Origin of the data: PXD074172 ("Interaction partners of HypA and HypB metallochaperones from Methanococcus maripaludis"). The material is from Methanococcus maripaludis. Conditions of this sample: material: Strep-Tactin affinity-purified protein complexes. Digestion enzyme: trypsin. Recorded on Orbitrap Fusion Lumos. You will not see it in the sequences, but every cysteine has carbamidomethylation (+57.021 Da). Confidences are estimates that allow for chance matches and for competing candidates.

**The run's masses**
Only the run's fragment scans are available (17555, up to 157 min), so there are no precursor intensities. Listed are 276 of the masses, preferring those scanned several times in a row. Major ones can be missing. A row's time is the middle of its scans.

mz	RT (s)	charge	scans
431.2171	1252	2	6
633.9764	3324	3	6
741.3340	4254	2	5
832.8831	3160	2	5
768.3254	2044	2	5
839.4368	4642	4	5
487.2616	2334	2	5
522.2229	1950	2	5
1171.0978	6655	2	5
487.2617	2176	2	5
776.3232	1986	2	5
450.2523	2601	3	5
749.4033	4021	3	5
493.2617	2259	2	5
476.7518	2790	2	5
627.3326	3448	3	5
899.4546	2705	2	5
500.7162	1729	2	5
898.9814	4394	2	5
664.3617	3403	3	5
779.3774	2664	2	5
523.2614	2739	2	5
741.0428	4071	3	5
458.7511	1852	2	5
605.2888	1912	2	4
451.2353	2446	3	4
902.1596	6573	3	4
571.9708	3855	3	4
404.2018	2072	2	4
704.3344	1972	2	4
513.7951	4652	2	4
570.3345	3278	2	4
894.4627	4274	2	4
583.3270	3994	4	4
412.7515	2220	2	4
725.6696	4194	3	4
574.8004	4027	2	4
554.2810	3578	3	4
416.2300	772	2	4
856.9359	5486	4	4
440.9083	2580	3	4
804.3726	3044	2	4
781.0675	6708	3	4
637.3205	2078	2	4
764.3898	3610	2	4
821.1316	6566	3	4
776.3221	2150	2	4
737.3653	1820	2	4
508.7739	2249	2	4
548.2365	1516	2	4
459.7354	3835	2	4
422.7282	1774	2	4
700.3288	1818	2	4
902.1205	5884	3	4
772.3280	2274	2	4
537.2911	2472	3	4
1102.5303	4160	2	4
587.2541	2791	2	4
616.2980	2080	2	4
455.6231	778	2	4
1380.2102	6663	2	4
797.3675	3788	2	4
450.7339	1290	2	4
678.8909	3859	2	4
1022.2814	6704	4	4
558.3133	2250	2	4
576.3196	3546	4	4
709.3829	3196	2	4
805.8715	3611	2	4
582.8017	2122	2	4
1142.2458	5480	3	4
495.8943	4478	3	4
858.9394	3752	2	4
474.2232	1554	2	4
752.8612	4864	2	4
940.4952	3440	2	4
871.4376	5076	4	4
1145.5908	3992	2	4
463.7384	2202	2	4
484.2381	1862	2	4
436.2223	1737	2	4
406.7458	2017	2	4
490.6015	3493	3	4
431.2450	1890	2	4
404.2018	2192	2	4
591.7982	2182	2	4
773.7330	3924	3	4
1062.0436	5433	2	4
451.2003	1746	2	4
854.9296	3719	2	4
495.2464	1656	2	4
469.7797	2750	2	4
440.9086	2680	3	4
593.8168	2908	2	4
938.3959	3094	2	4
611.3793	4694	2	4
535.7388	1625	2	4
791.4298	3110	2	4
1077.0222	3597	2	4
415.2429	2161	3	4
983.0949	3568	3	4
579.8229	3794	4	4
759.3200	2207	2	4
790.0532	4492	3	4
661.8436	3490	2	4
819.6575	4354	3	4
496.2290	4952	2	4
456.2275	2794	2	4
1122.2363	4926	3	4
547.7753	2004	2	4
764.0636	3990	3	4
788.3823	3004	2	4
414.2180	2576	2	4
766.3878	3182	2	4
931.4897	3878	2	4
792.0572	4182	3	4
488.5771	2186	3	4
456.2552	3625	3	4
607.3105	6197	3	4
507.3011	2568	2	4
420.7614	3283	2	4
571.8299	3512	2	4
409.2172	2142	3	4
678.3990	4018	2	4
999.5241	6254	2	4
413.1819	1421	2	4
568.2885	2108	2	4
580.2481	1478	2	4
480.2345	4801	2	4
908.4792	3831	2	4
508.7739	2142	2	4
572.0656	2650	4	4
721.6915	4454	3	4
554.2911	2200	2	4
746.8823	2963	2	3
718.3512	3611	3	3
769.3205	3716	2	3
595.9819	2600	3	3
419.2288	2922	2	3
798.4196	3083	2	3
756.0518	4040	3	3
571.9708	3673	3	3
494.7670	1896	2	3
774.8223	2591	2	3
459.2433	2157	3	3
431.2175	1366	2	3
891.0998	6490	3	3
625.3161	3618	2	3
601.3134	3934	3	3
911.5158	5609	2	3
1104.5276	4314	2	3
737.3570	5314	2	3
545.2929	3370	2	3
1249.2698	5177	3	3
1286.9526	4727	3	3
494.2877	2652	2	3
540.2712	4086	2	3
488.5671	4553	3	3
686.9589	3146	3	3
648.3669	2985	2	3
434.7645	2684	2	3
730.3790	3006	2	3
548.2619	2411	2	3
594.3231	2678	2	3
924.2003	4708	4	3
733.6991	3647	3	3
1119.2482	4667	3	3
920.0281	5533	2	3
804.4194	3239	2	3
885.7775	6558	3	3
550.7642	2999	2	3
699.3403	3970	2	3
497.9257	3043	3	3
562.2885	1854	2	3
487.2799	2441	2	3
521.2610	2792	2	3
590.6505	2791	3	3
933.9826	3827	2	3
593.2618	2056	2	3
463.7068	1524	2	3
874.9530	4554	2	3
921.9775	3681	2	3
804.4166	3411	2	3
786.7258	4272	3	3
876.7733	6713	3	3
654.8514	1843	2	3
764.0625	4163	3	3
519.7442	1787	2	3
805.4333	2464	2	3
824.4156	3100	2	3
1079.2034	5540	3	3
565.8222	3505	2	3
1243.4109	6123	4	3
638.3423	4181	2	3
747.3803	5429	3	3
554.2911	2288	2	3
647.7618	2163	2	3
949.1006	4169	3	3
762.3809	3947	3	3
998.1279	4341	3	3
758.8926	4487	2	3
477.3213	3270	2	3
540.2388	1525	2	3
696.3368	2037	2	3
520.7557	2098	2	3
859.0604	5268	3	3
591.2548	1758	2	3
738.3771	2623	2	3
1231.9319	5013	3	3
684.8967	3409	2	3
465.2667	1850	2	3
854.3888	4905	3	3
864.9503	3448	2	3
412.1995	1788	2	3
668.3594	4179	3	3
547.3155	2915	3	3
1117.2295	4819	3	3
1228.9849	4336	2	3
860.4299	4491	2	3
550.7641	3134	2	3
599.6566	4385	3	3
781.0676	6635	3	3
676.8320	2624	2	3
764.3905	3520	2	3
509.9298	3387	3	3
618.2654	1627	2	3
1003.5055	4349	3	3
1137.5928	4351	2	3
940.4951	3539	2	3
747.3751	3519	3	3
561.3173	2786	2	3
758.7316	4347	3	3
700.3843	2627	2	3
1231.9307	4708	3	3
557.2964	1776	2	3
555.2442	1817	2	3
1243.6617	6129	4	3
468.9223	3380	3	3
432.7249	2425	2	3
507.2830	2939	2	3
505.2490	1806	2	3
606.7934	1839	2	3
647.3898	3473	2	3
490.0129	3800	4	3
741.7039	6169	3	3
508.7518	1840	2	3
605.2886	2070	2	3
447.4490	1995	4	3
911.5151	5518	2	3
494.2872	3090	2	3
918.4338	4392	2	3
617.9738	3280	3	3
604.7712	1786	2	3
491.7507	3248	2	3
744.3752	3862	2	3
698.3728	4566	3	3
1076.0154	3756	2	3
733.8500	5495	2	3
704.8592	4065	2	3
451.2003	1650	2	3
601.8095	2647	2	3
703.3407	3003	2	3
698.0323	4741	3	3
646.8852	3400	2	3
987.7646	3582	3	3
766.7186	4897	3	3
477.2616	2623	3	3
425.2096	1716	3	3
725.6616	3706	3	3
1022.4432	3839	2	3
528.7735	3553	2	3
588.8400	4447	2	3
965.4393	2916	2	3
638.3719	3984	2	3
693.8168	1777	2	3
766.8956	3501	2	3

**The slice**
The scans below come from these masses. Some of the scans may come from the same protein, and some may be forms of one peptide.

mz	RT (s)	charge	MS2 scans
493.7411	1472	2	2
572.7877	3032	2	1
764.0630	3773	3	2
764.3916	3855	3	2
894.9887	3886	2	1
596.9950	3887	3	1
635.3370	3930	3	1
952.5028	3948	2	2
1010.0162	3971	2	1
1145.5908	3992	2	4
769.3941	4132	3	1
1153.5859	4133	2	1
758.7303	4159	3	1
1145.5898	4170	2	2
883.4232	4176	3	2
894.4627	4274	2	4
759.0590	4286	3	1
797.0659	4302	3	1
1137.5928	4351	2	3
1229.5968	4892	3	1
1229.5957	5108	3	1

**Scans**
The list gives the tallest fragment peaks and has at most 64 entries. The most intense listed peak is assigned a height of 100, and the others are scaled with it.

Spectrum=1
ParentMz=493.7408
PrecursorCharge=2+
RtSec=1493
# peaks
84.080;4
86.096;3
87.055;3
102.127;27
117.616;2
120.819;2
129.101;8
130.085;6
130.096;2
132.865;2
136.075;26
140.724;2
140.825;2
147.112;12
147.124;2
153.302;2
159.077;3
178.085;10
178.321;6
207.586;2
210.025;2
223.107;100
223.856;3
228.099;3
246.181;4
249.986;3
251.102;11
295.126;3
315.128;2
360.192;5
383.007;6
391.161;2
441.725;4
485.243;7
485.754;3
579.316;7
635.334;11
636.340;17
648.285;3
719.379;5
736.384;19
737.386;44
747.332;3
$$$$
What each peak is:
ion	m/z
a2	223.107
immonium Y	136.075
y8	736.384
y1	147.112
b2	251.102
y7	635.334
y1-18	129.101
y1-17	130.085
immonium K-17	84.080
y2	246.181
int(TG)	159.077
b4-18	391.161
Leading candidate: SYTGSSGTVK
Confidence in the match: strong, 90%
Source protein: Methanogen extracellular protein (TIGR04279 family) (MMP0369, Q6M0A2)

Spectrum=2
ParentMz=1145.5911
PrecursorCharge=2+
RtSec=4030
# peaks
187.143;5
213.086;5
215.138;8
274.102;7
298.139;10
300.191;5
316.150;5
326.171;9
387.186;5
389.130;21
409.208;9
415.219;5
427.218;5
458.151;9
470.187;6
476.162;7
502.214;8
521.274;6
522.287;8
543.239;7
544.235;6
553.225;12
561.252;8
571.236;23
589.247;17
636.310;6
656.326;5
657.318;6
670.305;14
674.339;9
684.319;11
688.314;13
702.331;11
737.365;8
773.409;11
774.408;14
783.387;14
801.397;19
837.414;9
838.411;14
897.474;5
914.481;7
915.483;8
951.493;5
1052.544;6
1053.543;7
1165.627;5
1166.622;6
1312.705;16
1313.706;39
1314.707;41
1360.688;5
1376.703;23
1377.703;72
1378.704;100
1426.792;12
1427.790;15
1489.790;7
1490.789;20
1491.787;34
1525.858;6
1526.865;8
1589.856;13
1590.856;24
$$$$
What each peak is:
ion	m/z
b6-18	571.236
y12	1376.703
int(TGDD)	389.130
b8	801.397
b6	589.247
y12-64	1312.705
b8-18	783.387
y7-64	773.409
b7-18	684.319
b7	702.331
int(DSI-18)	298.139
y7	837.414
int(LPD)	326.171
b5	502.214
b2	215.138
a6	561.252
y13	1489.790
int(TGD)	274.102
b9	914.481
y4	521.274
b4	387.186
int(SIV)	300.191
int(PDLT)	427.218
int(DSI)	316.150
a2	187.143
int(DSIV)	415.219
Leading candidate: ITGDDSIVLPDLTITTNM(+15.99)VQK
Confidence in the match: strong, 90%
Source protein: Methanogen extracellular protein (TIGR04279 family) (MMP0369, Q6M0A2)

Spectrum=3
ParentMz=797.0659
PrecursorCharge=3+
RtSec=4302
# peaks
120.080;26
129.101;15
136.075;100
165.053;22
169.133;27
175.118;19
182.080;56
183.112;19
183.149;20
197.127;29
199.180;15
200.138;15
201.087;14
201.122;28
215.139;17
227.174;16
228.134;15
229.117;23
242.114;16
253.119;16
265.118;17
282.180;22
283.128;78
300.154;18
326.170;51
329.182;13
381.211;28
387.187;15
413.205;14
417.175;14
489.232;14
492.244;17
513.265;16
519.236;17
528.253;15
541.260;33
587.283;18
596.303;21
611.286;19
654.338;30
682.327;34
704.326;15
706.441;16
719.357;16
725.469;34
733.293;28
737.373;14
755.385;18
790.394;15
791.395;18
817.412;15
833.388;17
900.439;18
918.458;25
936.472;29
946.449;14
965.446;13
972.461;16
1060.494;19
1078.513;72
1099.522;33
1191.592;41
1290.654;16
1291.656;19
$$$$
What each peak is:
ion	m/z
immonium Y	136.075
y2	283.128
b11	1078.513
y1	182.080
int(PVE)	326.170
b12	1191.592
y10	1099.522
int(PVESGA)	541.260
y9	936.472
b2	201.122
y9-18	918.458
b13 iso1	1291.656
b11-18	1060.494
b2-18	183.112
prec-17^3	791.395
b4	492.244
b9-18	833.388
y2-18	265.118
b13	1290.654
b10-18	946.449
int(YPVE)	489.232
int(SGAL)	329.182
Leading candidate: ISYQGTGSGLNIVYPVESGALTY
Confidence in the match: strong, 90%
Source protein: Methanogen extracellular protein (TIGR04279 family) (MMP0369, Q6M0A2)

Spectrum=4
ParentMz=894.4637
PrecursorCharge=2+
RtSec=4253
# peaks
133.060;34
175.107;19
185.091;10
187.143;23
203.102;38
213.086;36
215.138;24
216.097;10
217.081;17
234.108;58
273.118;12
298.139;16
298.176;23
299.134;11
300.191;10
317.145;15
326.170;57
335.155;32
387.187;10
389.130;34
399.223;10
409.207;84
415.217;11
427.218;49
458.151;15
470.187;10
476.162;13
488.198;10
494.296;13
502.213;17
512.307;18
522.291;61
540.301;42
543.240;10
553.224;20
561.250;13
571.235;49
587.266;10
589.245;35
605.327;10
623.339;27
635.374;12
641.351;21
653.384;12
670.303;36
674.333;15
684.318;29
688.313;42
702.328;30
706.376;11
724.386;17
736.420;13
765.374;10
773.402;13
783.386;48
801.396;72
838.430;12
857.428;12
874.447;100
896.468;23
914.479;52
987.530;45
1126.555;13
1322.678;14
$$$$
Compared with scan 2, this peptide measures about 502.25 Da lighter. Recurring here: that scan's b2, b4, b5, b6, b7, b8 and b9. Shifted by that mass: that scan's y7 to 335.155 (y3 here), y12 to 874.447 (y8 here), y13 to 987.530 (y9 here).
What each peak is:
ion	m/z
y8	874.447
b8	801.396
y2	234.108
int(LPD)	326.170
b9	914.479
int(PDLT)	427.218
b6-18	571.235
b8-18	783.386
y9	987.530
int(PDLTI)	540.301
int(TT)	203.102
int(PD)	213.086
b6	589.245
int(TGDD)	389.130
y1	133.060
y3	335.155
b7	702.328
b7-18	684.318
b2	215.138
b9-18	896.468
a2	187.143
int(PDLTIT)	641.351
int(TT-28)	175.107
y2-17	217.081
b5	502.213
a7	674.333
y3-18	317.145
b13-18	1322.678
a8	773.402
a6	561.250
b11	1126.555
y8-17	857.428
int(DSIV)	415.217
int(SIV)	300.191
y2-18	216.097
b4	387.187
int(PD-28)	185.091
Leading candidate: ITGDDSIVLPDLTITTN
Confidence in the match: very strong, 99%
Source protein: Methanogen extracellular protein (TIGR04279 family) (MMP0369, Q6M0A2)

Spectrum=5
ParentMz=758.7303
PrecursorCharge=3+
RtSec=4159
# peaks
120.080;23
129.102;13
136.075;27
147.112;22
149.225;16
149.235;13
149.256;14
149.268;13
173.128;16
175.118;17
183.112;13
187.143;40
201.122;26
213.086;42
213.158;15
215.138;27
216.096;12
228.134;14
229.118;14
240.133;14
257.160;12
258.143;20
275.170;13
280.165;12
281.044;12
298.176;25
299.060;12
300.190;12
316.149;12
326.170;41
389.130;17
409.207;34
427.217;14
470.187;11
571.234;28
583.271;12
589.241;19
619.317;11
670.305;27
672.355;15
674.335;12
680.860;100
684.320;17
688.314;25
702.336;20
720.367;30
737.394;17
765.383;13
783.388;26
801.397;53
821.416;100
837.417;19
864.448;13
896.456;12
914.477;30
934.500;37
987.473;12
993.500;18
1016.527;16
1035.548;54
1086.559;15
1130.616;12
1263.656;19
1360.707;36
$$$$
Compared with scan 2, this peptide measures about 16.00 Da lighter. Shared peaks include scan 2's b2, b6, b7, b8 and b9. Moved by the same mass: scan 2's y7 to 821.416, y12 to 1360.707.
What each peak is:
ion	m/z
y12^2	680.860
y7	821.416
y9	1035.548
b8	801.397
int(PD)	213.086
int(LPD)	326.170
a2	187.143
y8	934.500
y12	1360.707
b9	914.477
y6	720.367
b6-18	571.234
b2	215.138
int(SI)	201.122
b8-18	783.388
y1	147.112
b7	702.336
y2-17	258.143
y11	1263.656
b6	589.241
y18-17^2	993.500
y13^2	737.394
b7-18	684.320
int(TGDD)	389.130
int(SI-28)	173.128
int(IV)	213.158
int(PDLT)	427.217
int(VQ)	228.134
int(DL)	229.118
int(SI-18)	183.112
y1-18	129.102
y2	275.170
b9-18	896.456
y10-18	1130.616
a7	674.335
int(DSI)	316.149
y2-18	257.160
int(SIV)	300.190
int(TN)	216.096
y5	619.317
Leading candidate: ITGDDSIVLPDLTITTNMVQK
Confidence in the match: very strong, 99%
Source protein: Methanogen extracellular protein (TIGR04279 family) (MMP0369, Q6M0A2)

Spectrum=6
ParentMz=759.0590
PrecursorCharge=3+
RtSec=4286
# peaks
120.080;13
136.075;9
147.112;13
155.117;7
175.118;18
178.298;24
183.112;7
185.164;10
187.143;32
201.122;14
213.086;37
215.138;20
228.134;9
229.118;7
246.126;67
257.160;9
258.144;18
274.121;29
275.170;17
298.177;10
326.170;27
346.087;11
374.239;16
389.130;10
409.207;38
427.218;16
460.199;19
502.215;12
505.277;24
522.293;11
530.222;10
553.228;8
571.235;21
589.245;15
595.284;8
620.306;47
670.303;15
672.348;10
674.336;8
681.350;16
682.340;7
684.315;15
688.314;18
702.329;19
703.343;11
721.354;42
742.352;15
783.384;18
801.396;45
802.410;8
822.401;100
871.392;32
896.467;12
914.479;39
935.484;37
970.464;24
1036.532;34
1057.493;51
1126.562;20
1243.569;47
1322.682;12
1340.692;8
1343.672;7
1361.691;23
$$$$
Against scan 5, this peptide measures about 0.99 Da heavier. Shared peaks include scan 5's b2, b6, b7, b8, b9, y1 and y2. Moved by the same mass: that scan's y5 to 620.306, y6 to 721.354, y7 to 822.401, y8 to 935.484, y9 to 1036.532.
What each peak is:
ion	m/z
y7	822.401
y5	620.306
b8	801.396
y6	721.354
b9	914.479
int(PD)	213.086
y8	935.484
y9	1036.532
a2	187.143
int(LPD)	326.170
y4	505.277
y12	1361.691
b6-18	571.235
b2	215.138
b11	1126.562
b7	702.329
b8-18	783.384
y2-17	258.144
y2	275.170
int(PDLT)	427.218
y3	374.239
y12^2	681.350
b7-18	684.315
b6	589.245
int(SI)	201.122
y1	147.112
b9-18	896.467
b13-18	1322.682
b5	502.215
y6-18	703.343
int(TGDD)	389.130
y12-18^2	672.348
y2-18	257.160
int(VQ)	228.134
a7	674.336
b13	1340.692
int(DL)	229.118
y12-18	1343.672
int(SI-18)	183.112
Leading candidate: ITGDDSIVLPDLTITTN(+0.98)MVQK
Confidence in the match: very strong, 99%
Source protein: Methanogen extracellular protein (TIGR04279 family) (MMP0369, Q6M0A2)

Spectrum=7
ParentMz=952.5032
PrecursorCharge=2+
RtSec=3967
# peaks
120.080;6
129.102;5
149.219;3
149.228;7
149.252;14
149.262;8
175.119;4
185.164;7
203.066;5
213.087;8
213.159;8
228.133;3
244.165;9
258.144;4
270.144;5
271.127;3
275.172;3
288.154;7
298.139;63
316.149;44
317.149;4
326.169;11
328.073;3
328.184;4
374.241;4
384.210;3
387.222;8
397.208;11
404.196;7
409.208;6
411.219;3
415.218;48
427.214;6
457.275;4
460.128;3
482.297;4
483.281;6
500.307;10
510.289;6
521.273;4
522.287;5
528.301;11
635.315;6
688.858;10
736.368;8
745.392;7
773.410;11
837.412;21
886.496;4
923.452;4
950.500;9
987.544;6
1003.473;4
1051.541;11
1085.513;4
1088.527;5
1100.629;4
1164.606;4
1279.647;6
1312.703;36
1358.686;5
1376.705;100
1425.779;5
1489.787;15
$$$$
Against scan 2, the neutral mass is about 386.18 Da lighter. Shared peaks include scan 2's y4, y7, y12 and y13. Moved by the same mass: scan 2's b6 to 203.066 (b2 here), b7 to 316.149 (b3 here), b8 to 415.218 (b4 here), b9 to 528.301 (b5 here).
What each peak is:
ion	m/z
y12	1376.705
b3-18	298.139
b4	415.218
b3	316.149
y12-64	1312.703
y7	837.412
y13	1489.787
y9	1051.541
y7-64	773.410
int(LPD)	326.169
b4-18	397.208
b5	528.301
y12^2	688.858
a5	500.307
y8	950.500
a4	387.222
y6	736.368
int(PD)	213.087
int(IV)	213.159
y13^2	745.392
a3	288.154
int(IV-28)	185.164
y5	635.315
y9-64	987.544
b5-18	510.289
y11	1279.647
y12-18	1358.686
y1-18	129.102
b2	203.066
y10-64	1100.629
y2-17	258.144
y3	374.241
y8-64	886.496
y4	521.273
y4-64	457.275
int(VQ)	228.133
y2	275.172
Leading candidate: DSIVLPDLTITTNM(+15.99)VQK
Confidence in the match: very strong, 99%
Source protein: Methanogen extracellular protein (TIGR04279 family) (MMP0369, Q6M0A2)

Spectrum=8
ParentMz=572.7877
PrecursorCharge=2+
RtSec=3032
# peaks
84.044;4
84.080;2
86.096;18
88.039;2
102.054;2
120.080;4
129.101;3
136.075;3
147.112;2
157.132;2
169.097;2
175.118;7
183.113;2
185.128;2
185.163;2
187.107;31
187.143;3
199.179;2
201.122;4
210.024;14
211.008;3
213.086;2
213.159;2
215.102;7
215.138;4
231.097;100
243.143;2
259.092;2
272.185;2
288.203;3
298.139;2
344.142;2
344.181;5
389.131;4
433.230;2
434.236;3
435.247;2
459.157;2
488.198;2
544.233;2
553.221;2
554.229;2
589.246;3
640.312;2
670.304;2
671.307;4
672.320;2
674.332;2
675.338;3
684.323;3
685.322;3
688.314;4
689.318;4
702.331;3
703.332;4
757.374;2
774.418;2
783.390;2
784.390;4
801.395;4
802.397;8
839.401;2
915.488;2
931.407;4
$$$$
Against scan 4, the neutral mass is about 643.35 Da lighter. The peaks in common include that scan's b2, b6, b7 and b8. Moved by the same mass: scan 4's y8 to 231.097 (y2 here), y9 to 344.181 (y3 here).
What each peak is:
ion	m/z
y2	231.097
immonium L/I	86.096
y3	344.181
int(TGDD)	389.131
b8	801.395
b2	215.138
int(SI)	201.122
b6	589.246
a2	187.143
b7-18	684.323
b7	702.331
a7	674.332
int(IV)	213.159
b8-18	783.390
int(SI-18)	183.113
immonium D	88.039
y2-18	213.086
int(IV-28)	185.163
Leading candidate: ITGDDSIVLPD
Confidence in the match: very strong, 99%
Source protein: Methanogen extracellular protein (TIGR04279 family) (MMP0369, Q6M0A2)

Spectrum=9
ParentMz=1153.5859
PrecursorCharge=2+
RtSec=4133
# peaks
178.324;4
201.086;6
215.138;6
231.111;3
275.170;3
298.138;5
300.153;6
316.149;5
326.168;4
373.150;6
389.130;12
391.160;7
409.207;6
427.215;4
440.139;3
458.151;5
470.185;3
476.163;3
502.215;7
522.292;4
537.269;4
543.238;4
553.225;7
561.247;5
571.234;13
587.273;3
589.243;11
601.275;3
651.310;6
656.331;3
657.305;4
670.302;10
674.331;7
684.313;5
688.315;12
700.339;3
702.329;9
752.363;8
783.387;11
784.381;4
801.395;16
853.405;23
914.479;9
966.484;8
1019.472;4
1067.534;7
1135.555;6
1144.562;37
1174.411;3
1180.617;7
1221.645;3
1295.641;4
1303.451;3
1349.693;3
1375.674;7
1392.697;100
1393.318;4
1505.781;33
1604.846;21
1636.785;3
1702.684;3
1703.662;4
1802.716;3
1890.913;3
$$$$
Relative to scan 5, the neutral mass is about 31.99 Da heavier. Shared peaks include scan 5's b2, b6, b7, b8, b9 and y2. Moved by the same mass: that scan's y5 to 651.310, y6 to 752.363, y7 to 853.405, y8 to 966.484, y9 to 1067.534.
What each peak is:
ion	m/z
y12	1392.697
y13	1505.781
y7	853.405
y14	1604.846
b8	801.395
b6-18	571.234
int(TGDD)	389.130
b8-18	783.387
b6	589.243
b7	702.329
b9	914.479
y8	966.484
y6	752.363
y10	1180.617
int(M(+31.99)VQ)	391.160
y12-17	1375.674
a7	674.331
y9	1067.534
b5	502.215
y5	651.310
b2	215.138
b7-18	684.313
int(DSI-18)	298.138
a6	561.247
int(DSI)	316.149
int(LPD)	326.168
y4	537.269
y11	1295.641
int(PDLT)	427.215
y2	275.170
Leading candidate: ITGDDSIVLPDLTITTNM(+31.99)VQK
Confidence in the match: strong, 90%
Source protein: Methanogen extracellular protein (TIGR04279 family) (MMP0369, Q6M0A2)

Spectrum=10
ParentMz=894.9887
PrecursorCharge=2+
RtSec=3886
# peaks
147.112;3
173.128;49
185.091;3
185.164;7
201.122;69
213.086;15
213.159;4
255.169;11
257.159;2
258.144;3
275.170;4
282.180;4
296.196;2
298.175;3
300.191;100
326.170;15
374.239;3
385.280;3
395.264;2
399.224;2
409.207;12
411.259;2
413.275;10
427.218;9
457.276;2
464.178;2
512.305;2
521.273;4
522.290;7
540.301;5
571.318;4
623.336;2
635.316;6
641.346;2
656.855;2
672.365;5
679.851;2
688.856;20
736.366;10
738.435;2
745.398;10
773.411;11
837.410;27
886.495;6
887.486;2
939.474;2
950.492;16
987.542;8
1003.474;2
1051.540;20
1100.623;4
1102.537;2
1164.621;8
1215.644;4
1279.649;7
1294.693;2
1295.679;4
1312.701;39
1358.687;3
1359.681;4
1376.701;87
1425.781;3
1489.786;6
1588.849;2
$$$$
Compared with scan 7, the neutral mass is about 115.03 Da lighter. Recurring here: scan 7's y7, y8, y9, y11, y12, y12^2, y13 and y13^2. Shifted by that mass: that scan's b3 to 201.122 (b2 here), b4 to 300.191 (b3 here), b5 to 413.275 (b4 here).
What each peak is:
ion	m/z
b3	300.191
y12	1376.701
b2	201.122
a2	173.128
y12-64	1312.701
y7	837.410
y12^2	688.856
y9	1051.540
y8	950.492
int(PD)	213.086
int(LPD)	326.170
y7-64	773.411
y13^2	745.398
y6	736.366
b4	413.275
int(PDLT)	427.218
y9-64	987.542
y10	1164.621
int(IV-28)	185.164
y11	1279.649
y13	1489.786
y5	635.316
y8-64	886.495
int(PDLTI)	540.301
y6-64	672.365
y10-64	1100.623
int(IV)	213.159
y4	521.273
y12-17	1359.681
y5-64	571.318
b3-18	282.180
y2	275.170
y2-17	258.144
y12-18	1358.687
a4	385.280
y13-64	1425.781
y1	147.112
int(PD-28)	185.091
y3	374.239
y2-18	257.159
y12-18^2	679.851
y4-64	457.276
y14	1588.849
b4-18	395.264
int(PDLTIT)	641.346
y12-64^2	656.855
int(TTNM(+15.99))	464.178
b7	738.435
Leading candidate: SIVLPDLTITTNM(+15.99)VQK
Confidence in the match: very strong, 99%
Source protein: Methanogen extracellular protein (TIGR04279 family) (MMP0369, Q6M0A2)

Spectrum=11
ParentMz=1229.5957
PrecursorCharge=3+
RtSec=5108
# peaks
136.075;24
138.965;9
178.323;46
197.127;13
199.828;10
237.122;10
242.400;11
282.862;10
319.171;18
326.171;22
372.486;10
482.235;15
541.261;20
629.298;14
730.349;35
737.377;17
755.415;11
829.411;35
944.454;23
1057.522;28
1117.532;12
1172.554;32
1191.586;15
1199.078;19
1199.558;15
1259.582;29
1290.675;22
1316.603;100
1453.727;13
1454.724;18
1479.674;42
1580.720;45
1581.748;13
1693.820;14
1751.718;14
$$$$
Against scan 3, the neutral mass is about 1297.59 Da heavier. Shared peaks include scan 3's b12 and b13. Shifted by that mass: that scan's y1 to 1479.674 (y13 here), y2 to 1580.720 (y14 here).
What each peak is:
ion	m/z
y12	1316.603
y14	1580.720
y13	1479.674
y6	730.349
y7	829.411
y10	1172.554
y11	1259.582
y9	1057.522
immonium Y	136.075
y8	944.454
b13	1290.675
int(PVE)	326.171
int(PVESGA)	541.261
y22^2	1199.078
y3	319.171
b14 iso1	1454.724
y4	482.235
b12	1191.586
y15	1693.820
y5	629.298
b14	1453.727
int(PV)	197.127
y21^2	1117.532
Leading candidate: ISYQGTGSGLNIVYPVESGALTYGSDLDVTFYGSR
Confidence in the match: strong, 90%
Source protein: Methanogen extracellular protein (TIGR04279 family) (MMP0369, Q6M0A2)

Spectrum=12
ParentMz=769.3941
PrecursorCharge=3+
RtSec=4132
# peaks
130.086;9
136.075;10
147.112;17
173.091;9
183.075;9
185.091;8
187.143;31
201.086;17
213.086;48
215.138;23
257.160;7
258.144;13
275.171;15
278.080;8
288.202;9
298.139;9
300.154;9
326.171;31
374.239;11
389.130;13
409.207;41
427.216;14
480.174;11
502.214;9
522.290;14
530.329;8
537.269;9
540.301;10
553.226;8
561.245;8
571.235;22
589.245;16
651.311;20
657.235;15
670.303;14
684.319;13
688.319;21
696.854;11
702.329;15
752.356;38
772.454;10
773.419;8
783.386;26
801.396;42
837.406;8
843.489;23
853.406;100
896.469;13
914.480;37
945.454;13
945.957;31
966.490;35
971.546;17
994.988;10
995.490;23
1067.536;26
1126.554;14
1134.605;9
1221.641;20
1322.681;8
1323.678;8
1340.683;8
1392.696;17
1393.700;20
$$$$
Same neutral mass as scan 9, at another charge and at about the same time. The peaks in common include that scan's y2, y4, y5, y6, y7, y8, y9 and y12.
What each peak is:
ion	m/z
y7	853.406
int(PD)	213.086
b8	801.396
y6	752.356
b9	914.480
y8	966.490
int(LPD)	326.171
a2	187.143
y9	1067.536
b8-18	783.386
b2	215.138
b6-18	571.235
y12 iso1	1393.700
b12-18	1221.641
y5	651.311
y12	1392.696
y1	147.112
b6	589.245
b7	702.329
y2	275.171
b11	1126.554
int(PDLT)	427.216
b7-18	684.319
y2-17	258.144
int(TGDD)	389.130
b9-18	896.469
y12^2	696.854
int(TTNM(+31.99))	480.174
y3	374.239
int(PDLTI)	540.301
b5	502.214
y4	537.269
y1-17	130.086
int(PD-28)	185.091
b13-18 iso1	1323.678
b13	1340.683
b13-18	1322.681
int(NM(+31.99))	278.080
y2-18	257.160
Leading candidate: ITGDDSIVLPDLTITTNM(+31.99)VQK
Confidence in the match: strong, 90%
Source protein: Methanogen extracellular protein (TIGR04279 family) (MMP0369, Q6M0A2)

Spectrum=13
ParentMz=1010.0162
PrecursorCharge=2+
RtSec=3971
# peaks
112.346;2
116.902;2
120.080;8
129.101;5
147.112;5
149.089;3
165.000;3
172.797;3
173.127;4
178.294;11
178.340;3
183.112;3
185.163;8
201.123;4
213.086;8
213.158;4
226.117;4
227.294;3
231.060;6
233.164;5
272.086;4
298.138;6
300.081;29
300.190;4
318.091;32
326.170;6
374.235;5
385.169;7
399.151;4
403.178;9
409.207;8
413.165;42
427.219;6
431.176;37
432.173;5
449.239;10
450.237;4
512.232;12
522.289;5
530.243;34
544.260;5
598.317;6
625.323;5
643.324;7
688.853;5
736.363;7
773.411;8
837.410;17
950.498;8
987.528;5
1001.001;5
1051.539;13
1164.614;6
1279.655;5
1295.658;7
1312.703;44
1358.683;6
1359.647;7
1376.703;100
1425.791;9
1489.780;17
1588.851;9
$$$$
Compared with scan 7, the neutral mass is about 115.03 Da heavier. The peaks in common include scan 7's y6, y7, y8, y9, y11, y12, y12^2 and y13. Shifted by that mass: scan 7's b2 to 318.091 (b3 here), b3 to 431.176 (b4 here), b4 to 530.243 (b5 here), b5 to 643.324 (b6 here).
What each peak is:
ion	m/z
y12	1376.703
y12-64	1312.703
b4-18	413.165
b4	431.176
b5	530.243
b3	318.091
b3-18	300.081
y7	837.410
y13	1489.780
y9	1051.539
b5-18	512.232
y13-64	1425.791
y14	1588.851
a4	403.178
y8	950.498
int(IV-28)	185.163
int(PD)	213.086
y7-64	773.411
y6	736.363
b6	643.324
b2	231.060
int(PDLT)	427.219
y12-18	1358.683
int(LPD)	326.170
y10	1164.614
prec-18^2	1001.001
y1	147.112
y12^2	688.853
b6-18	625.323
y11	1279.655
y3	374.235
y1-18	129.101
int(SI-28)	173.127
int(SI)	201.123
int(SIV)	300.190
int(IV)	213.158
int(SI-18)	183.112
Leading candidate: DDSIVLPDLTITTNM(+15.99)VQK
Confidence in the match: very strong, 99%
Source protein: Methanogen extracellular protein (TIGR04279 family) (MMP0369, Q6M0A2)

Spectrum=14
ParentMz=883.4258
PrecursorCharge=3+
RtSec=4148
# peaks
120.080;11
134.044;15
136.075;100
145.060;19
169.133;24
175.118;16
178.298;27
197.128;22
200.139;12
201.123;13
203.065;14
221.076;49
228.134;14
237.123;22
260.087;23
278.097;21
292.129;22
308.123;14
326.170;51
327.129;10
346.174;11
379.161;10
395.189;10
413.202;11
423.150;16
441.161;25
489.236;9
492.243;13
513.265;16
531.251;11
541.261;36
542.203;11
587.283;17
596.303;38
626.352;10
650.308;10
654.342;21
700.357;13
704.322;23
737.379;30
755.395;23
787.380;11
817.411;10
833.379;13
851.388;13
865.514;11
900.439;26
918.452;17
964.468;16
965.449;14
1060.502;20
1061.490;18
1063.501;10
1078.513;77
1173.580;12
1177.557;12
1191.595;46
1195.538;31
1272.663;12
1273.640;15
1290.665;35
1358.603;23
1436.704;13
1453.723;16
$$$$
Relative to scan 3, the neutral mass is about 259.08 Da heavier. The peaks in common include scan 3's b2, b4, b11, b12 and b13. Moved by the same mass: scan 3's y1 to 441.161 (y4 here), y2 to 542.203 (y5 here), y9 to 1195.538 (y12 here), y10 to 1358.603 (y13 here).
What each peak is:
ion	m/z
immonium Y	136.075
b11	1078.513
int(PVE)	326.170
y2	221.076
b12	1191.595
int(PVESGA)	541.261
b13	1290.665
y12	1195.538
y4	441.161
int(PV-28)	169.133
y3-18	260.087
y13	1358.603
int(YQ)	292.129
int(PV)	197.128
y3	278.097
b11-18	1060.502
int(GS)	145.060
b11-17	1061.490
b10	964.468
b14	1453.723
y4-18	423.150
b13-17	1273.640
y1	134.044
y2-18	203.065
int(YGS)	308.123
int(LN)	228.134
b14-17	1436.704
b2	201.123
b4	492.243
b9-18	833.379
b9	851.388
b13-18	1272.663
b12-18	1173.580
int(LN-28)	200.139
b5-18	531.251
int(PVES)	413.202
y5	542.203
b3-18	346.174
int(SYQ)	379.161
b6	650.308
Leading candidate: ISYQGTGSGLNIVYPVESGALTYGSD
Confidence in the match: very strong, 99%
Source protein: Methanogen extracellular protein (TIGR04279 family) (MMP0369, Q6M0A2)

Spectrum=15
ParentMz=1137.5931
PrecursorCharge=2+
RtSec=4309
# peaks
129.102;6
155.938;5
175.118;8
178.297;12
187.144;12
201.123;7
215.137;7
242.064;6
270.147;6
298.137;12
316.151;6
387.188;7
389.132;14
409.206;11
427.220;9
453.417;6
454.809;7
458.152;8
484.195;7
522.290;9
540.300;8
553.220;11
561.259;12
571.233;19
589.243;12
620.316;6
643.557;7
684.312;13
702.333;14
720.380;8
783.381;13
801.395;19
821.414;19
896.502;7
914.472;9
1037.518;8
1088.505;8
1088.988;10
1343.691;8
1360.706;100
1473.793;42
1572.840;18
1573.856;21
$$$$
The same neutral mass as scan 5, at another charge, but 2 min later. Recurring here: that scan's b2, b6, b7, b8, b9, y6, y7 and y12.
What each peak is:
ion	m/z
y12	1360.706
y13	1473.793
y14 iso1	1573.856
b8	801.395
b6-18	571.233
y7	821.414
y14	1572.840
b7	702.333
b8-18	783.381
b7-18	684.312
a2	187.144
b6	589.243
b9	914.472
int(PDLTI)	540.300
y6	720.380
y12-17	1343.691
b5-18	484.195
b2	215.137
b4	387.188
int(SI)	201.123
y1-18	129.102
Leading candidate: ITGDDSIVLPDLTITTNMVQK
Confidence in the match: strong, 90%
Source protein: Methanogen extracellular protein (TIGR04279 family) (MMP0369, Q6M0A2)

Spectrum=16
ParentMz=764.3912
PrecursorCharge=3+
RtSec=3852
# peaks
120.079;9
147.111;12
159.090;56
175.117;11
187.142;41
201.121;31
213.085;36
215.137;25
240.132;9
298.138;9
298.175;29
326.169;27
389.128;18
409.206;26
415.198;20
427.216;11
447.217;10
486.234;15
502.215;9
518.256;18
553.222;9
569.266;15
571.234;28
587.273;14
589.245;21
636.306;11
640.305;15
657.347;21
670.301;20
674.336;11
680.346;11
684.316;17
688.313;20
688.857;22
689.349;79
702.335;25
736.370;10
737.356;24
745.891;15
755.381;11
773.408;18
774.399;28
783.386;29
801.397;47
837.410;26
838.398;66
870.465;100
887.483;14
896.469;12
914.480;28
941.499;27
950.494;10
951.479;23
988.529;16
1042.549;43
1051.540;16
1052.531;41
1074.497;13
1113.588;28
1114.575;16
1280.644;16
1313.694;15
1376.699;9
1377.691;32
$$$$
Compared with scan 2, this peptide measures about 0.98 Da heavier. Recurring here: that scan's b2, b5, b6, b7, b8 and b9. Moved by the same mass: scan 2's y7 to 838.398, y12 to 1377.691.
What each peak is:
ion	m/z
y12^2	689.349
y7	838.398
b8	801.397
a2	187.142
y9	1052.531
int(PD)	213.085
y12	1377.691
int(SI)	201.121
b8-18	783.386
y7-64	774.399
b9	914.480
b6-18	571.234
int(LPD)	326.169
b2	215.137
b7	702.335
y6	737.356
y8	951.479
b6	589.245
y12-64^2	657.347
int(TGDD)	389.128
a8	773.408
y9-17^2	518.256
b7-18	684.316
y11	1280.644
y9-64	988.529
y12-64	1313.694
y13^2	745.891
y8-64	887.483
b9-18	896.469
y1	147.111
int(PDLT)	427.216
a7	674.336
y12-18^2	680.346
y5	636.306
b5	502.215
Leading candidate: ITGDDSIVLPDLTITTNM(+15.99)VQ(+0.98)K
Confidence in the match: weak, 60%
Other possibilities: ITGDDSIVLPDLTITTN(+0.98)M(+15.99)VQK - very weak, 35%
The peaks do not settle the modification site.
Source protein: Methanogen extracellular protein (TIGR04279 family) (MMP0369, Q6M0A2)

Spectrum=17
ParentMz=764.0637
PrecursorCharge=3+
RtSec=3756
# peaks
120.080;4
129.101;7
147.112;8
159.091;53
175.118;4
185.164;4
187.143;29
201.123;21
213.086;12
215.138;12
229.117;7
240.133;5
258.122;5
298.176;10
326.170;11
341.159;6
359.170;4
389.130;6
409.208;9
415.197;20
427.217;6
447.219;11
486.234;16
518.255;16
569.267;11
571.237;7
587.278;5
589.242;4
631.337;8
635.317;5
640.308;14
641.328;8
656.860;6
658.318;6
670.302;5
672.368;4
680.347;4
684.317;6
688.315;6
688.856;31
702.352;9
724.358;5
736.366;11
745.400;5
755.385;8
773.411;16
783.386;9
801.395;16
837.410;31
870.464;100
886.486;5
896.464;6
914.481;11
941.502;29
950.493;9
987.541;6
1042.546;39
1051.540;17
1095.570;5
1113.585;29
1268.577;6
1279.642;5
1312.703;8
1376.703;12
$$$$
The same neutral mass as scan 2, in a different charge state, but 5 min earlier. Shared peaks include scan 2's b2, b6, b8, b9, y7 and y12.
What each peak is:
ion	m/z
y7	837.410
y12^2	688.856
a2	187.143
y9	1051.540
b8	801.395
y12	1376.703
b2	215.138
b9	914.481
y6	736.366
int(LPD)	326.170
y8	950.493
b8-18	783.386
y1	147.112
y12-64	1312.703
y1-18	129.101
b6-18	571.237
y12-64^2	656.860
b9-18	896.464
y9-64	987.541
b7-18	684.317
int(TGDD)	389.130
int(PDLT)	427.217
y11	1279.642
y5	635.317
y13^2	745.400
a9	886.486
b6	589.242
y12-17^2	680.347
y6-64	672.368
Leading candidate: ITGDDSIVLPDLTITTNM(+15.99)VQK
Confidence in the match: very strong, 99%
Source protein: Methanogen extracellular protein (TIGR04279 family) (MMP0369, Q6M0A2)
Likely also present: DLWATAPAAIAGQDK/2 at m/z 764.39, with b2 229.117, b3 415.197, y4 447.219, b4 486.234, y5 518.255, b5 587.278, y6 631.337, b6 658.318, y8 773.411, y9 870.464, y10 941.502, y11 1042.546, y12 1113.585

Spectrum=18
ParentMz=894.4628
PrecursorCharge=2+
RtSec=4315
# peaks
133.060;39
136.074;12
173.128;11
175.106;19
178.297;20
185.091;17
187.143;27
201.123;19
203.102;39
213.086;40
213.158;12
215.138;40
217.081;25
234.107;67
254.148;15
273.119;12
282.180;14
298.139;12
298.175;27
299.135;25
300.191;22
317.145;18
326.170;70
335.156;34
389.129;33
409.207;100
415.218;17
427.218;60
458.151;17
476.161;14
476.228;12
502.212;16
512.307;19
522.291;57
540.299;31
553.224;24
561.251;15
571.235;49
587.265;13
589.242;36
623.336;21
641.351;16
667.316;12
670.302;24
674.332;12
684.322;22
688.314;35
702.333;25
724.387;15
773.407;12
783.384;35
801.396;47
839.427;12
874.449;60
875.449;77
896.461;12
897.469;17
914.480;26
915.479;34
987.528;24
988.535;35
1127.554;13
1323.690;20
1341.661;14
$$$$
The same precursor as scan 4. Shared peaks include scan 4's b7, b8, b9, y1, y2, y3, y8 and y9.
What each peak is:
ion	m/z
int(LPD)	326.170
y2	234.107
y8	874.449
int(PDLT)	427.218
b6-18	571.235
b8	801.396
b2	215.138
y1	133.060
b6	589.242
b8-18	783.384
y3	335.156
int(TGDD)	389.129
int(PDLTI)	540.299
a2	187.143
b9	914.480
b7	702.333
y2-17	217.081
y9	987.528
b7-18	684.322
int(SIV)	300.191
y3-18	317.145
int(DSIV)	415.218
b5	502.212
int(PDLTIT)	641.351
b3-18	254.148
a6	561.251
int(SIV-18)	282.180
a7	674.332
b9-18	896.461
Leading candidate: ITGDDSIVLPDLTITTN
Confidence in the match: very strong, 99%
Source protein: Methanogen extracellular protein (TIGR04279 family) (MMP0369, Q6M0A2)

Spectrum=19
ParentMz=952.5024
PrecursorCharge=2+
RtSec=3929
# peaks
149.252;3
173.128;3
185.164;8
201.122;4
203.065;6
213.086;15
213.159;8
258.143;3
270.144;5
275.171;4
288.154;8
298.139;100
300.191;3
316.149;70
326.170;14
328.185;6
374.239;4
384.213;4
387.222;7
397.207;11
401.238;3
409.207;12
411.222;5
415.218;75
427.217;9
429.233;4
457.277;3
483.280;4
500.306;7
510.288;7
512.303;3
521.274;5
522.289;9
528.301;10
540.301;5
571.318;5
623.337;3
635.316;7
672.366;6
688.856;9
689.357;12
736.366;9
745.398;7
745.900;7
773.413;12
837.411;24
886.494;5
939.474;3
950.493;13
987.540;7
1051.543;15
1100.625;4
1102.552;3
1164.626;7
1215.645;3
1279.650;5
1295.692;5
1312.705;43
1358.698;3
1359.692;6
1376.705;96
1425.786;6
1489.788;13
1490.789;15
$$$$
Same precursor as scan 7. Shared peaks include scan 7's y7, y8, y9, y11, y12, y12^2, y13 and y13^2.
What each peak is:
ion	m/z
b3-18	298.139
y12	1376.705
b4	415.218
b3	316.149
y12-64	1312.705
y7	837.411
y13 iso1	1490.789
y9	1051.543
int(PD)	213.086
int(LPD)	326.170
y13	1489.788
y8	950.493
y7-64	773.413
y12^2 iso1	689.357
b4-18	397.207
b5	528.301
y6	736.366
y12^2	688.856
int(PDLT)	427.217
int(IV-28)	185.164
int(IV)	213.159
a3	288.154
y10	1164.626
y13^2 iso1	745.900
y9-64	987.540
a5	500.306
a4	387.222
y5	635.316
y13^2	745.398
b5-18	510.288
y13-64	1425.786
b2	203.065
y6-64	672.366
int(PDLTI)	540.301
y8-64	886.494
y5-64	571.318
y4	521.274
y11	1279.650
y10-64	1100.625
int(SI)	201.122
y2	275.171
y3	374.239
y4-64	457.277
y2-17	258.143
y12-18	1358.698
int(SI-28)	173.128
int(SIV)	300.191
Leading candidate: DSIVLPDLTITTNM(+15.99)VQK
Confidence in the match: very strong, 99%
Source protein: Methanogen extracellular protein (TIGR04279 family) (MMP0369, Q6M0A2)

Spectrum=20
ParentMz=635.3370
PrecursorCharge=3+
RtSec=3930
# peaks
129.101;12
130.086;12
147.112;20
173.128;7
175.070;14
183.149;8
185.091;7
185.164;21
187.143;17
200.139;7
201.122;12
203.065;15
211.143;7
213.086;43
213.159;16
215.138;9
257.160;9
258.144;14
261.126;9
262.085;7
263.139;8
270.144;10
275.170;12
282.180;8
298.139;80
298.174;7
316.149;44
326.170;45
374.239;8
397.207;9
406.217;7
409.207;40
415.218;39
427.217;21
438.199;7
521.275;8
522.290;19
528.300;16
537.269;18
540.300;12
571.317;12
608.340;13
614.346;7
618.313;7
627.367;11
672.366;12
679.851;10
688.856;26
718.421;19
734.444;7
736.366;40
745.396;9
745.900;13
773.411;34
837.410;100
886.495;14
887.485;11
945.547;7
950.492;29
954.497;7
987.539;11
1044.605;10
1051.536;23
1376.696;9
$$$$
Same neutral mass as scan 19, in a different charge state and at about the same time. Recurring here: that scan's y4, y6, y7, y8, y9, y12, y12^2 and y13^2.
What each peak is:
ion	m/z
y7	837.410
b3-18	298.139
int(LPD)	326.170
b3	316.149
int(PD)	213.086
y6	736.366
b4	415.218
y7-64	773.411
y8	950.492
y12^2	688.856
y9	1051.536
int(PDLT)	427.217
int(IV-28)	185.164
y1	147.112
int(LT-28)	187.143
b5	528.300
int(IV)	213.159
b2	203.065
a2	175.070
y8-64	886.495
y2-17	258.144
y13^2 iso1	745.900
y2	275.170
y5-64	571.317
y6-64	672.366
int(SI)	201.122
int(PDLTI)	540.300
y1-18	129.101
y1-17	130.086
y9-64	987.539
y12-18^2	679.851
y12	1376.696
y13^2	745.396
b4-18	397.207
y2-18	257.160
int(LT)	215.138
y3	374.239
int(LP-28)	183.149
y4	521.275
int(NM(+15.99))	262.085
int(LP)	211.143
int(PD-28)	185.091
int(SI-28)	173.128
Leading candidate: DSIVLPDLTITTNM(+15.99)VQK
Confidence in the match: very strong, 99%
Source protein: Methanogen extracellular protein (TIGR04279 family) (MMP0369, Q6M0A2)

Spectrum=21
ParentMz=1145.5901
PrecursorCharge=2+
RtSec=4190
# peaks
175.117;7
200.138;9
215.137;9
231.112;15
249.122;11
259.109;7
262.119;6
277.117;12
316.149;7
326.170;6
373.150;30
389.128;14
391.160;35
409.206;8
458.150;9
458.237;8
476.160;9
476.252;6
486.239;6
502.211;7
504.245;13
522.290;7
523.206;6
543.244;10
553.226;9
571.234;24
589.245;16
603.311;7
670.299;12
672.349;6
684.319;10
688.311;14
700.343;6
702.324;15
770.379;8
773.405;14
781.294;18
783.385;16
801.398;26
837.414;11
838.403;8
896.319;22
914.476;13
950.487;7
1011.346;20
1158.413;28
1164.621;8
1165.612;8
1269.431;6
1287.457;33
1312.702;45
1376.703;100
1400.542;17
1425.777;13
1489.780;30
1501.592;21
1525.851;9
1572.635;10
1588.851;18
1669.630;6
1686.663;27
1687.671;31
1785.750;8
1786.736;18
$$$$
Same precursor as scan 2, but 3 min later. Recurring here: scan 2's b5, b6, b7, b8, b9, y7, y12 and y13.
What each peak is:
ion	m/z
y12	1376.703
y12-64	1312.702
y13	1489.780
b8	801.398
b6-18	571.234
y14	1588.851
b6	589.245
b8-18	783.385
b7	702.324
y7-64	773.405
int(TGDD)	389.128
b9	914.476
y4-17	504.245
y13-64	1425.777
y7	837.414
b7-18	684.319
b2	215.137
y10	1164.621
b5	502.211
y8	950.487
int(DSI)	316.149
int(LPD)	326.170
Leading candidate: ITGDDSIVLPDLTITTNM(+15.99)VQK
Confidence in the match: strong, 90%
Source protein: Methanogen extracellular protein (TIGR04279 family) (MMP0369, Q6M0A2)

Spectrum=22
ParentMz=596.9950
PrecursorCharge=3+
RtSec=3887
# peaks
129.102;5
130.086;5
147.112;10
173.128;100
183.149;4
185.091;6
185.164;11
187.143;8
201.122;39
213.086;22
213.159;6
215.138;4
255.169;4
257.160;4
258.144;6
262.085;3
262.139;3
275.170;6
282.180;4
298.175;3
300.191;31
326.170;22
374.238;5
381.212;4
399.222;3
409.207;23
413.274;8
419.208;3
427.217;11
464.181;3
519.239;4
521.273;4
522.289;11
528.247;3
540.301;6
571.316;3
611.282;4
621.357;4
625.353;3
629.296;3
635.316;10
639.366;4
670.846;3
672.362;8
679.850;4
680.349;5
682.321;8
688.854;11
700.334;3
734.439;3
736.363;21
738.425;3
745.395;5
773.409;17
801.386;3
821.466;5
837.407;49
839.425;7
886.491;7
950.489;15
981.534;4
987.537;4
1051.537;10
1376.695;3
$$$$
Same neutral mass as scan 10, at another charge and at about the same time. Recurring here: scan 10's y5, y6, y7, y8, y9, y12, y12^2 and y13^2.
What each peak is:
ion	m/z
a2	173.128
y7	837.407
b2	201.122
b3	300.191
int(PD)	213.086
int(LPD)	326.170
y6	736.363
y7-64	773.409
y8	950.489
int(IV-28)	185.164
int(PDLT)	427.217
y12^2	688.854
y5	635.316
y1	147.112
y9	1051.537
y6-64	672.362
b4	413.274
int(LT-28)	187.143
y8-64	886.491
y2	275.170
y2-17	258.144
int(IV)	213.159
int(PDLTI)	540.301
int(PD-28)	185.091
y1-17	130.086
y12-18^2 iso1	680.349
y13^2	745.395
b8-18	821.466
y3	374.238
y1-18	129.102
y4	521.273
b3-18	282.180
y12-18^2	679.850
y2-18	257.160
int(LT)	215.138
y9-64	987.537
y5-64	571.316
b6	625.353
int(TTNM(+15.99))	464.181
y12	1376.695
y7^2	419.208
int(NM(+15.99))	262.085
Leading candidate: SIVLPDLTITTNM(+15.99)VQK
Confidence in the match: very strong, 99%
Source protein: Methanogen extracellular protein (TIGR04279 family) (MMP0369, Q6M0A2)

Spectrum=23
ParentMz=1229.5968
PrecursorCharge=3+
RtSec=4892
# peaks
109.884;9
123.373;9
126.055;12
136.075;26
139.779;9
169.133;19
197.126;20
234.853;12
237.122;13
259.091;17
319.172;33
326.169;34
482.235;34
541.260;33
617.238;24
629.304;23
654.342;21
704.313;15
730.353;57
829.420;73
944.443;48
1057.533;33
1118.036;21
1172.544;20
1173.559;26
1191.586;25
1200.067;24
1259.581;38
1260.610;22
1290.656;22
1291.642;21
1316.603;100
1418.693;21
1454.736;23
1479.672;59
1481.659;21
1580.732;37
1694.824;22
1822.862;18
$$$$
The same precursor as scan 11, but 4 min earlier. The peaks in common include that scan's y7, y8, y9, y10, y11, y12, y13 and y14.
What each peak is:
ion	m/z
y12	1316.603
y7	829.420
y13	1479.672
y6	730.353
y8	944.443
y11	1259.581
y14	1580.732
int(PVE)	326.169
y4	482.235
int(PVESGA)	541.260
y3	319.172
y9	1057.533
immonium Y	136.075
b12	1191.586
y5	629.304
b13	1290.656
y26^2	1418.693
y10	1172.544
int(PV)	197.126
int(PV-28)	169.133
Leading candidate: ISYQGTGSGLNIVYPVESGALTYGSDLDVTFYGSR
Confidence in the match: strong, 90%
Source protein: Methanogen extracellular protein (TIGR04279 family) (MMP0369, Q6M0A2)

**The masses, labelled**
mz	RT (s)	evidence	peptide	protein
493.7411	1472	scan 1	SYTGSSGTVK	Methanogen extracellular protein (TIGR04279 family) (Q6M0A2)
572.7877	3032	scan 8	ITGDDSIVLPD	Methanogen extracellular protein (TIGR04279 family) (Q6M0A2)
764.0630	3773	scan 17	ITGDDSIVLPDLTITTNM(+15.99)VQK	Methanogen extracellular protein (TIGR04279 family) (Q6M0A2)
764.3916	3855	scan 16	ITGDDSIVLPDLTITTNM(+15.99)VQ(+0.98)K (site uncertain)	Methanogen extracellular protein (TIGR04279 family) (Q6M0A2)
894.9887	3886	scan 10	SIVLPDLTITTNM(+15.99)VQK	Methanogen extracellular protein (TIGR04279 family) (Q6M0A2)
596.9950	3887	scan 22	SIVLPDLTITTNM(+15.99)VQK	Methanogen extracellular protein (TIGR04279 family) (Q6M0A2)
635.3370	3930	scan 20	DSIVLPDLTITTNM(+15.99)VQK	Methanogen extracellular protein (TIGR04279 family) (Q6M0A2)
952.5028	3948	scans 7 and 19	DSIVLPDLTITTNM(+15.99)VQK	Methanogen extracellular protein (TIGR04279 family) (Q6M0A2)
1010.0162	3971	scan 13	DDSIVLPDLTITTNM(+15.99)VQK	Methanogen extracellular protein (TIGR04279 family) (Q6M0A2)
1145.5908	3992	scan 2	ITGDDSIVLPDLTITTNM(+15.99)VQK	Methanogen extracellular protein (TIGR04279 family) (Q6M0A2)
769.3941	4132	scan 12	ITGDDSIVLPDLTITTNM(+31.99)VQK	Methanogen extracellular protein (TIGR04279 family) (Q6M0A2)
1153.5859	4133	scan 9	ITGDDSIVLPDLTITTNM(+31.99)VQK	Methanogen extracellular protein (TIGR04279 family) (Q6M0A2)
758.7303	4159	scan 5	ITGDDSIVLPDLTITTNMVQK	Methanogen extracellular protein (TIGR04279 family) (Q6M0A2)
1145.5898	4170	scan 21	ITGDDSIVLPDLTITTNM(+15.99)VQK	Methanogen extracellular protein (TIGR04279 family) (Q6M0A2)
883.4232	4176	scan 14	ISYQGTGSGLNIVYPVESGALTYGSD	Methanogen extracellular protein (TIGR04279 family) (Q6M0A2)
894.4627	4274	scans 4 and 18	ITGDDSIVLPDLTITTN	Methanogen extracellular protein (TIGR04279 family) (Q6M0A2)
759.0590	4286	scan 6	ITGDDSIVLPDLTITTN(+0.98)MVQK	Methanogen extracellular protein (TIGR04279 family) (Q6M0A2)
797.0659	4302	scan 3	ISYQGTGSGLNIVYPVESGALTY	Methanogen extracellular protein (TIGR04279 family) (Q6M0A2)
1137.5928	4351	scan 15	ITGDDSIVLPDLTITTNMVQK	Methanogen extracellular protein (TIGR04279 family) (Q6M0A2)
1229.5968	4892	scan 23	ISYQGTGSGLNIVYPVESGALTYGSDLDVTFYGSR	Methanogen extracellular protein (TIGR04279 family) (Q6M0A2)
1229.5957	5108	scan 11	ISYQGTGSGLNIVYPVESGALTYGSDLDVTFYGSR	Methanogen extracellular protein (TIGR04279 family) (Q6M0A2)

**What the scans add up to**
- Scans 1, 2, 3, 4, 5, 6, 7, 8, 9, 10, 11, 12, 13, 14, 15, 16, 17, 18, 19, 20, 21, 22 and 23: 10 peptides of Methanogen extracellular protein (TIGR04279 family) (MMP0369, Q6M0A2). These scans cover residues 347-412 of its 654 residues.